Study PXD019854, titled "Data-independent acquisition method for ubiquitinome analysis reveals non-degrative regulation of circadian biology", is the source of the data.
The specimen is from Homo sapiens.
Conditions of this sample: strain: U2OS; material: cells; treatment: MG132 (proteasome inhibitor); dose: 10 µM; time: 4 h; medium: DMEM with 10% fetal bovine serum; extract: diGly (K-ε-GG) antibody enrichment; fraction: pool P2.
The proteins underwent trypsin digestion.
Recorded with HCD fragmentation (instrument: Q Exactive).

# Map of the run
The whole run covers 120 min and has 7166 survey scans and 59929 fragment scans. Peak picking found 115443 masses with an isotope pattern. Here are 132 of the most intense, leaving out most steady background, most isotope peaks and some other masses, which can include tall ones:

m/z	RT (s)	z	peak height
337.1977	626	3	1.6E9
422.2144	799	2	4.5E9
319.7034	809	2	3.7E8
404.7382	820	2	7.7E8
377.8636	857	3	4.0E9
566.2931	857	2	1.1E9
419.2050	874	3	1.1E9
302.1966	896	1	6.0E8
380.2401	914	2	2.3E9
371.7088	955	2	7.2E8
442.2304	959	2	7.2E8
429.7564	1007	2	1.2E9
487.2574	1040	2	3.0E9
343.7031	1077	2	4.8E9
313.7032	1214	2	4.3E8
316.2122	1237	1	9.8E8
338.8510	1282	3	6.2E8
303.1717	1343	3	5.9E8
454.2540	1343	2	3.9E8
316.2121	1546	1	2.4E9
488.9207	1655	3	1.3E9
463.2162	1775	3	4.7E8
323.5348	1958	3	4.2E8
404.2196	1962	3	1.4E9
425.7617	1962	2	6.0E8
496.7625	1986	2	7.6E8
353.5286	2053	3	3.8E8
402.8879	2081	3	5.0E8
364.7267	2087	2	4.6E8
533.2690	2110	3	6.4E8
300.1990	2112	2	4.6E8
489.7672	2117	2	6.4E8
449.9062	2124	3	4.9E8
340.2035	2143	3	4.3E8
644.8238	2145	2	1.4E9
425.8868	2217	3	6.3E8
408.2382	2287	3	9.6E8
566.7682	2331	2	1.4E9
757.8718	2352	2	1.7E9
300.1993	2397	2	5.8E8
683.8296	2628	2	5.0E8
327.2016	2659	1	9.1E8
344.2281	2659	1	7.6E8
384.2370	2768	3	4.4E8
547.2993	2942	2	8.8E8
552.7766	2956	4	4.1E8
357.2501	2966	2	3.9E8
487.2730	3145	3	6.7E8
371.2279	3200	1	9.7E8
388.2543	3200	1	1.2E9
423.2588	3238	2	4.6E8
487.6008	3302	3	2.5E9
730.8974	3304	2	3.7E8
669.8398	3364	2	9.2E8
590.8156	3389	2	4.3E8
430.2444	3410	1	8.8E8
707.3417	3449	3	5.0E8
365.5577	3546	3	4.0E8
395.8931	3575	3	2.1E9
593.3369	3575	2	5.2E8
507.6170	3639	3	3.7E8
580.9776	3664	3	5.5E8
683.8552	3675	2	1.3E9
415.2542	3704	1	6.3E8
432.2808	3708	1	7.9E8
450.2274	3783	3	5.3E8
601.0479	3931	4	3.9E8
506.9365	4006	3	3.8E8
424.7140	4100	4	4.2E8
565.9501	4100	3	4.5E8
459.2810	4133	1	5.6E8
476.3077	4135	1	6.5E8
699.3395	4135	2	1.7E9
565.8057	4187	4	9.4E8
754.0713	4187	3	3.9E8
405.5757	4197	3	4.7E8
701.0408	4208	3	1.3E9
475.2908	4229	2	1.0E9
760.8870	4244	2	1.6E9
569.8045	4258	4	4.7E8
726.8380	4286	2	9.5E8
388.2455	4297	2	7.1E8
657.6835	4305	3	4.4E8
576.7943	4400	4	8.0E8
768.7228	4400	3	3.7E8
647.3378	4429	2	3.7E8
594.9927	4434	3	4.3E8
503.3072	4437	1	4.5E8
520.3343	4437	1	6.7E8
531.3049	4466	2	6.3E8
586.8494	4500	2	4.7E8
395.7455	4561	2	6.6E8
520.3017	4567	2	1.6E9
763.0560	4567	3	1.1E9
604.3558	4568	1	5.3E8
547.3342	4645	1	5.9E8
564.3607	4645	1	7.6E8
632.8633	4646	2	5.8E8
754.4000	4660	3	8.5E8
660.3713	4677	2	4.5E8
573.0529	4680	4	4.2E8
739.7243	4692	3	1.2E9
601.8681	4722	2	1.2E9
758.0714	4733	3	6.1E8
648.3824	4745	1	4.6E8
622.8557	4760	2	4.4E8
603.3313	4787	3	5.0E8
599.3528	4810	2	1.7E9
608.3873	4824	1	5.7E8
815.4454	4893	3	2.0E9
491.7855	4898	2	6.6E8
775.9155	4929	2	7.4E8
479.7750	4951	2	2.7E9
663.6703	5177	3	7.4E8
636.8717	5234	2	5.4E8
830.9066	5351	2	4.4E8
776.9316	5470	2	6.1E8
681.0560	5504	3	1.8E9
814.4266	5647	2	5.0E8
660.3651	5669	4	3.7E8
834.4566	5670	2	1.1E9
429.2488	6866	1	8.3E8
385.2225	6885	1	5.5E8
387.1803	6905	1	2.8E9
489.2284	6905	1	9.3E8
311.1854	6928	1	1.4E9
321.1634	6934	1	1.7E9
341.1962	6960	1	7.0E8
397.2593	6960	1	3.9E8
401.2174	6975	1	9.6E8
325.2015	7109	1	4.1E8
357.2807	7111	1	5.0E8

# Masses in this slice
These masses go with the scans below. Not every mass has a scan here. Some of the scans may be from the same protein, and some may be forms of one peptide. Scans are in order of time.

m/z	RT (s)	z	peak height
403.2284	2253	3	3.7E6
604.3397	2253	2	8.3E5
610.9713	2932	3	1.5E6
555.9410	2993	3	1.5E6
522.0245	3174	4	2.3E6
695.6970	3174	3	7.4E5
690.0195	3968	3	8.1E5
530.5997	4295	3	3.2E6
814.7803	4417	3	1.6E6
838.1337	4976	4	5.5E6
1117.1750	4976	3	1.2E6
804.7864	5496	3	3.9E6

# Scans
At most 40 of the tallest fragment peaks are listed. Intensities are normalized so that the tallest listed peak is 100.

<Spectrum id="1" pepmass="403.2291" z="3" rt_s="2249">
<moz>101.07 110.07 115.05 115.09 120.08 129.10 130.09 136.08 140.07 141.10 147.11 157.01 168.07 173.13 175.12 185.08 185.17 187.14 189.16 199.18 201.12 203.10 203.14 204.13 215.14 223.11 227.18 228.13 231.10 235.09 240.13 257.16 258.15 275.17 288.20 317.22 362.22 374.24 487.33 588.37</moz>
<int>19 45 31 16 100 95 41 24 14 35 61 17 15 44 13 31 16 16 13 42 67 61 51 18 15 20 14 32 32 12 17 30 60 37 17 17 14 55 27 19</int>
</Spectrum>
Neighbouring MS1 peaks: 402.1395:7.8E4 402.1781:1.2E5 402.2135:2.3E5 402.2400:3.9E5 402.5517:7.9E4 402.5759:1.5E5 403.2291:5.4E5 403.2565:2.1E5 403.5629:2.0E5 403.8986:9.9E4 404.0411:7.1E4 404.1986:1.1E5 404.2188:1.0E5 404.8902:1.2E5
Shortlist:
1. TEK[GG]FTLVQK (prob. 0.99)
Fragment annotation: 101.07 is imm Q, 120.08 is imm F, 129.10 is y1-H2O, 130.09 is y1-NH3, 147.11 is y1, 203.10 is a2, 231.10 is b2, 257.16 is y2-H2O, 258.15 is y2-NH3, 275.17 is y2, 374.24 is y3, 487.33 is y4, 588.37 is y5

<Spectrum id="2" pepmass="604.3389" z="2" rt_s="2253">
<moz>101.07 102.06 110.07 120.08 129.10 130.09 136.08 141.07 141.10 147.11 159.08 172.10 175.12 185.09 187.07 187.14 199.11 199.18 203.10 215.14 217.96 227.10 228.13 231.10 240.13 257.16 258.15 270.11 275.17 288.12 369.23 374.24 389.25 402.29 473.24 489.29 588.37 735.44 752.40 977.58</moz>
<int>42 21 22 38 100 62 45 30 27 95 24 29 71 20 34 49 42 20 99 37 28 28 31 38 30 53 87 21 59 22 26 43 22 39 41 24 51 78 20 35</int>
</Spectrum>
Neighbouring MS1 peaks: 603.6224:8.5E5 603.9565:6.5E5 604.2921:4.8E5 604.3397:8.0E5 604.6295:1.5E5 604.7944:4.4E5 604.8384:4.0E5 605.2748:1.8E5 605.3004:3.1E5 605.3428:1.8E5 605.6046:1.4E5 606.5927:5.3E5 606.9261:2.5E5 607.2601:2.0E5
Same neutral mass as scan 1, in a different charge state and at about the same time. Shared peaks include that scan's b2, y1, y2, y3 and y5.
Shortlist:
1. TEK[GG]FTLVQK (prob. 0.99)
Fragment annotation: 101.07 is imm Q, 102.06 is imm E, 120.08 is imm F, 129.10 is y1-H2O, 130.09 is y1-NH3, 147.11 is y1, 187.14 is internal TL-CO, 203.10 is a2, 215.14 is internal TL, 228.13 is internal VQ, 231.10 is b2, 257.16 is y2-H2O, 258.15 is y2-NH3, 275.17 is y2, 374.24 is y3, 473.24 is b3, 489.29 is y7 2+, 588.37 is y5, 735.44 is y6, 977.58 is y7

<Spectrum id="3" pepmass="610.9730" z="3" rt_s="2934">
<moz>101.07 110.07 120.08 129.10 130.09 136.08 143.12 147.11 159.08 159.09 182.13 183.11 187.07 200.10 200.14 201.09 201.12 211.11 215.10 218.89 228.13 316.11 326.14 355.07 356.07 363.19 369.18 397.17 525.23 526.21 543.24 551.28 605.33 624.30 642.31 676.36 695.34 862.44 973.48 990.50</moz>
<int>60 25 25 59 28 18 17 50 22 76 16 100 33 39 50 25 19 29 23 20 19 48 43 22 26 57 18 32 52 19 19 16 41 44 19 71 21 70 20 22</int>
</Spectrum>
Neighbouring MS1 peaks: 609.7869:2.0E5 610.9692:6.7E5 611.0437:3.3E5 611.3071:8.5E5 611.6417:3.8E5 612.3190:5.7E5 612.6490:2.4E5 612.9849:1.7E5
Shortlist:
1. QVDAEVAQQWAK[GG]SEK (prob. 0.99)
Fragment annotation: 101.07 is a1, 129.10 is y1-H2O, 130.09 is y1-NH3, 147.11 is y1, 159.08 is internal DA-CO, 159.09 is imm W, 187.07 is internal DA, 200.10 is internal AQ, 200.14 is a2, 201.09 is internal AE, 211.11 is b2-NH3, 215.10 is internal VD, 228.13 is b2, 316.11 is internal DAE, 326.14 is b3-NH3, 363.19 is y3, 397.17 is b4-NH3, 525.23 is b5-H2O, 526.21 is b5-NH3, 543.24 is b5, 605.33 is y4, 624.30 is b6-H2O, 642.31 is b6, 676.36 is y5, 695.34 is b7-H2O, 862.44 is y6, 973.48 is y7-NH3, 990.50 is y7

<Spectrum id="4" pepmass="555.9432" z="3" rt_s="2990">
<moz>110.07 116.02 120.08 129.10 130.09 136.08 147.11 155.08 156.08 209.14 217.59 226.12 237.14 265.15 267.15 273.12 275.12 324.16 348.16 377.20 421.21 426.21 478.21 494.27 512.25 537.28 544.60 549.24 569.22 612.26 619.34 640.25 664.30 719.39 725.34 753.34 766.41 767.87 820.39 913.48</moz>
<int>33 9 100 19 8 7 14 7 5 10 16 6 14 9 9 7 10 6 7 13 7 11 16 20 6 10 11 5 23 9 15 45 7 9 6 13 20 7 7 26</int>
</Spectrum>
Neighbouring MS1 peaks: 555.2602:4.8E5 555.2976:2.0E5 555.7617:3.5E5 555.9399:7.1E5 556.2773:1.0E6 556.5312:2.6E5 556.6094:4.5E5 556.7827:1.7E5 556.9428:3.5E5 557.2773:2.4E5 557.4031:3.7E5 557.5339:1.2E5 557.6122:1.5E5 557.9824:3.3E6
Shortlist:
1. HVDGC[Carbamidomethyl]AIFFK[GG]TEK (prob. 0.99)
Fragment annotation: 110.07 is imm H, 120.08 is imm F, 129.10 is y1-H2O, 130.09 is y1-NH3, 147.11 is y1, 209.14 is a2, 237.14 is b2, 377.20 is y3, 537.28 is internal FFK[GG], 569.22 is b5, 612.26 is a6, 619.34 is y4, 640.25 is b6, 725.34 is a7, 753.34 is b7, 766.41 is y5, 913.48 is y6

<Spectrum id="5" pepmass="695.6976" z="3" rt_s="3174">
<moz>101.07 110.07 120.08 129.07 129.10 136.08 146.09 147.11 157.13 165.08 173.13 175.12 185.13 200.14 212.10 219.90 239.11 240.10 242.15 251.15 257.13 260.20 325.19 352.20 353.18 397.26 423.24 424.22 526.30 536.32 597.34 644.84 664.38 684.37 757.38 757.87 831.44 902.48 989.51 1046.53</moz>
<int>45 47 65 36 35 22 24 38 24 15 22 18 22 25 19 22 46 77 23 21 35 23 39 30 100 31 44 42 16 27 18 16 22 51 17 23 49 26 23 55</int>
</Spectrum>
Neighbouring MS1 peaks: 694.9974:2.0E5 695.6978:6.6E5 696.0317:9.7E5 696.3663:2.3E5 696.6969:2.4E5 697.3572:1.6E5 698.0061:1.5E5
Shortlist:
1. QQIALQDK[GG]GSAFSAEHLK (prob. 0.99)
Fragment annotation: 101.07 is a1, 110.07 is imm H, 120.08 is imm F, 129.10 is y1-H2O, 147.11 is y1, 157.13 is internal IA-CO, 185.13 is internal IA, 239.11 is b2-H2O, 240.10 is b2-NH3, 242.15 is internal QI, 251.15 is internal HL, 257.13 is b2, 260.20 is y2, 352.20 is b3-H2O, 353.18 is b3-NH3, 397.26 is y3, 423.24 is b4-H2O, 424.22 is b4-NH3, 526.30 is y4, 536.32 is b5-H2O, 597.34 is y5, 644.84 is y11 2+, 664.38 is b6-H2O, 684.37 is y6, 757.38 is y13-H2O 2+, 757.87 is y13-NH3 2+, 831.44 is y7, 902.48 is y8, 989.51 is y9, 1046.53 is y10

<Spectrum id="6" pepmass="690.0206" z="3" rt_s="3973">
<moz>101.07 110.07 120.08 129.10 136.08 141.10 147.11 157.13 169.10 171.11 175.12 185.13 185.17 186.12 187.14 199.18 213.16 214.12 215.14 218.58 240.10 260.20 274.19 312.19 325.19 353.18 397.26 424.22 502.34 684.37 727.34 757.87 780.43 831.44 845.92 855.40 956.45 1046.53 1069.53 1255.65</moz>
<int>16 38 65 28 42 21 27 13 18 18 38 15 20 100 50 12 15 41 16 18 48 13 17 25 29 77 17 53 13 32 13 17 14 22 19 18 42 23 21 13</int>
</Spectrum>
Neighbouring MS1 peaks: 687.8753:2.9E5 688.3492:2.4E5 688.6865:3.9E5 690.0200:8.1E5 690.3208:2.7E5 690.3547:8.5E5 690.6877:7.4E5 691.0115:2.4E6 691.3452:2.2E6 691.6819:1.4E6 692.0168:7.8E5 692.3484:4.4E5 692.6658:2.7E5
Against scan 5, the neutral mass is about 17.03 Da lighter. Recurring here: scan 5's y1, y2, y3, y6, y7 and y10. Shifted by that mass: scan 5's b2 to 240.10.
Shortlist:
1. [Gln->pyro-Glu]-QQIALQDK[GG]GSAFSAEHLK (prob. 0.99)
Fragment annotation: 101.07 is imm Q, 110.07 is imm H, 120.08 is imm F, 129.10 is y1-H2O, 147.11 is y1, 157.13 is internal IA-CO, 185.13 is internal IA, 240.10 is b2, 260.20 is y2, 325.19 is a3, 353.18 is b3, 397.26 is y3, 424.22 is b4, 684.37 is y6, 757.87 is y13-NH3 2+, 831.44 is y7, 1046.53 is y10

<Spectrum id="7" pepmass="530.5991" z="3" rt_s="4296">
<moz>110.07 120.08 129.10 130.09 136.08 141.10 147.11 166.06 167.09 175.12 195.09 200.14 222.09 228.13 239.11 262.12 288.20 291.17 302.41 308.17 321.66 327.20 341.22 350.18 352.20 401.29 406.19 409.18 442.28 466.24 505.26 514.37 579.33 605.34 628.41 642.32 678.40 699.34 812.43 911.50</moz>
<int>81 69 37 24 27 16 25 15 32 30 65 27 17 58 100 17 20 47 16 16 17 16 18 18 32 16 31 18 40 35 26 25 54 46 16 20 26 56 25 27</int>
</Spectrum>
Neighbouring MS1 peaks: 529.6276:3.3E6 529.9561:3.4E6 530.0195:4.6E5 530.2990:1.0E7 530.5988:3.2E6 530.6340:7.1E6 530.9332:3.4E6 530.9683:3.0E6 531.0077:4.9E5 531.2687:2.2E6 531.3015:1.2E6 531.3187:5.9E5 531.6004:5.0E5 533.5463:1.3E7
Shortlist:
1. M[Oxidation]YDIFGK[GG]YGPIR (prob. 0.50)
Fragment annotation: 120.08 is imm F, 136.08 is imm Y, 175.12 is y1, 288.20 is y2, 442.28 is y4, 605.34 is y5, 699.34 is b11-H2O 2+

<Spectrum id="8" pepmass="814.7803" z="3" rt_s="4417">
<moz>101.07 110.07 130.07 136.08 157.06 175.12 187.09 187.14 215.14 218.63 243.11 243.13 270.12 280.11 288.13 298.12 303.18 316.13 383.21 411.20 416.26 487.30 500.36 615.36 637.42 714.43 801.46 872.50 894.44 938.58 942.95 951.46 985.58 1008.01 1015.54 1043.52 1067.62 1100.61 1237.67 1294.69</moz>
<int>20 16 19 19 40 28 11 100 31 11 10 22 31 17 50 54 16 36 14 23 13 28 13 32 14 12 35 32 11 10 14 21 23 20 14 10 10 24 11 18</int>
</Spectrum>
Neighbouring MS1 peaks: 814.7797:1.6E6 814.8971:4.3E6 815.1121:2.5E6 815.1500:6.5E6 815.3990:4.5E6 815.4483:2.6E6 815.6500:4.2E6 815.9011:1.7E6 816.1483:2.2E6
Shortlist: unassigned

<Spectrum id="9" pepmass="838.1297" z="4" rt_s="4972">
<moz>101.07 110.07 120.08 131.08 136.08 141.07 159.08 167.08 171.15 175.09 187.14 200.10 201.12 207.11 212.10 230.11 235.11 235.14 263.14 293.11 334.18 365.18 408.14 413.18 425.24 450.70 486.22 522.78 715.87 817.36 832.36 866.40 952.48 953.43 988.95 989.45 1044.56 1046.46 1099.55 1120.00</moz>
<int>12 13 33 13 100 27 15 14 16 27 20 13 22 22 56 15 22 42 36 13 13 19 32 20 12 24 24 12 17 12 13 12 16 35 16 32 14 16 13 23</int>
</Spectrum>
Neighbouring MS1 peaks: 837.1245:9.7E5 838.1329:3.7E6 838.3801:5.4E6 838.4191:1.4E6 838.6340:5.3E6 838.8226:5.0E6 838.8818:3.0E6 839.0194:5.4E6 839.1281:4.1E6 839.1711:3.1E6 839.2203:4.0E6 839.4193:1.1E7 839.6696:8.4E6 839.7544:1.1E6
Shortlist:
1. GTAYVVYEDIFDAK[GG]NAC[Carbamidomethyl]DHLSGFNVC[Carbamidomethyl]NR (prob. 0.90)
Fragment annotation: 110.07 is imm H, 120.08 is imm F, 131.08 is a2, 136.08 is imm Y, 141.07 is b2-H2O, 159.08 is b2, 201.12 is internal LS, 207.11 is internal AY-CO, 212.10 is b3-H2O, 230.11 is b3, 235.11 is internal AY, 235.14 is internal YV-CO, 263.14 is internal YV, 293.11 is internal YE, 334.18 is internal AYV, 408.14 is internal YED, 832.36 is y14 2+, 866.40 is y7, 953.43 is y8, 988.95 is y16 2+, 989.45 is y16 2+ iso1, 1046.46 is y17 2+, 1120.00 is y18 2+

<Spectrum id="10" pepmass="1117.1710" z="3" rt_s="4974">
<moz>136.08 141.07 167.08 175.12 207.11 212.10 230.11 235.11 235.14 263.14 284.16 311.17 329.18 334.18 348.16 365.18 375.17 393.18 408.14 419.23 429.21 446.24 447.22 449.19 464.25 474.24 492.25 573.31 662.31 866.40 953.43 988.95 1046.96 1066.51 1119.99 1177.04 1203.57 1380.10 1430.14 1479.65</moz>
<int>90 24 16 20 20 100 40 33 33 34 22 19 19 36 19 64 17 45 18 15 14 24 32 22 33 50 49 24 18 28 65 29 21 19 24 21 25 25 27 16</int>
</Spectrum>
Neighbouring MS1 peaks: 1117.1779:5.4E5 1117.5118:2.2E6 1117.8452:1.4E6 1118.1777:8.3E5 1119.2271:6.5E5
Same neutral mass as scan 9, at another charge and at about the same time. Shared peaks include scan 9's b3, y7, y8, y16 2+ and y18 2+.
Shortlist:
1. GTAYVVYEDIFDAK[GG]NAC[Carbamidomethyl]DHLSGFNVC[Carbamidomethyl]NR (prob. 0.90)
Fragment annotation: 136.08 is imm Y, 141.07 is b2-H2O, 175.12 is y1, 207.11 is internal AY-CO, 212.10 is b3-H2O, 230.11 is b3, 235.11 is internal AY, 235.14 is internal YV-CO, 263.14 is internal YV, 334.18 is internal AYV, 365.18 is a4, 375.17 is b4-H2O, 393.18 is b4, 408.14 is internal YED, 429.21 is internal DAK[GG], 447.22 is internal IFDA, 449.19 is y3, 464.25 is a5, 474.24 is b5-H2O, 492.25 is b5, 573.31 is b6-H2O, 662.31 is y5, 866.40 is y7, 953.43 is y8, 988.95 is y16 2+, 1066.51 is y9, 1119.99 is y18 2+, 1203.57 is y10, 1380.10 is y22 2+

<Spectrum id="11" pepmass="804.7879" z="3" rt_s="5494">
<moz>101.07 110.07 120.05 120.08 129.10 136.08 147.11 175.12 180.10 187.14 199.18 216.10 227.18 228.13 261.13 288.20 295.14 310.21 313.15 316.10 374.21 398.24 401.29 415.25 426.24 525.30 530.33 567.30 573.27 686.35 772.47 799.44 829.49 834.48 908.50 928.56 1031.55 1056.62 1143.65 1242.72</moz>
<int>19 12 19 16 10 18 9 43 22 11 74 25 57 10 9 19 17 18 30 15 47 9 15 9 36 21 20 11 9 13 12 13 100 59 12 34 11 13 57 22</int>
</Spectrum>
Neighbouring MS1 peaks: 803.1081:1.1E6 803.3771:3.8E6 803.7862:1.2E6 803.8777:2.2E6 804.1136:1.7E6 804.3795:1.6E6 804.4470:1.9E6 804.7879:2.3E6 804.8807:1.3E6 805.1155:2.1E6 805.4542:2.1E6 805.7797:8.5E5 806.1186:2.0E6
Shortlist: none found

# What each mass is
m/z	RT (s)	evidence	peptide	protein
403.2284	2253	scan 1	TEK[GG]FTLVQK	CNOT6L (or a close relative)
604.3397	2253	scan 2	TEK[GG]FTLVQK	CNOT6L (or a close relative)
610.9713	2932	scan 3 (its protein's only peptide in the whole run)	QVDAEVAQQWAK[GG]SEK	NKIRAS1 (rests on one peptide)
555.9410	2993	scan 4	HVDGC[Carbamidomethyl]AIFFK[GG]TEK	CNOT6L (or a close relative)
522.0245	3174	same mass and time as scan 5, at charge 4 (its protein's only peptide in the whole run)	QQIALQDK[GG]GSAFSAEHLK	UVRAG (rests on one peptide)
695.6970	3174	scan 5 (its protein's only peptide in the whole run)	QQIALQDK[GG]GSAFSAEHLK	UVRAG (rests on one peptide)
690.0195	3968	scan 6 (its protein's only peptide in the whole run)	[Gln->pyro-Glu]-QQIALQDK[GG]GSAFSAEHLK	UVRAG (rests on one peptide)
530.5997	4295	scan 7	M[Oxidation]YDIFGK[GG]YGPIR (uncertain)	SF3B6, if the peptide is right
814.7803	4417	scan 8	unknown	-
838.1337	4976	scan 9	GTAYVVYEDIFDAK[GG]NAC[Carbamidomethyl]DHLSGFNVC[Carbamidomethyl]NR	SF3B6
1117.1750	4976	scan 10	GTAYVVYEDIFDAK[GG]NAC[Carbamidomethyl]DHLSGFNVC[Carbamidomethyl]NR	SF3B6
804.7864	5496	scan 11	unknown	-

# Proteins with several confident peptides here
- Scans 1, 2 and 4: 2 peptides of CCR4-NOT transcription complex subunit 6-like (CNOT6L, Q96LI5). These scans cover residues 279-297 of its 555 residues. Each could also come from a close relative.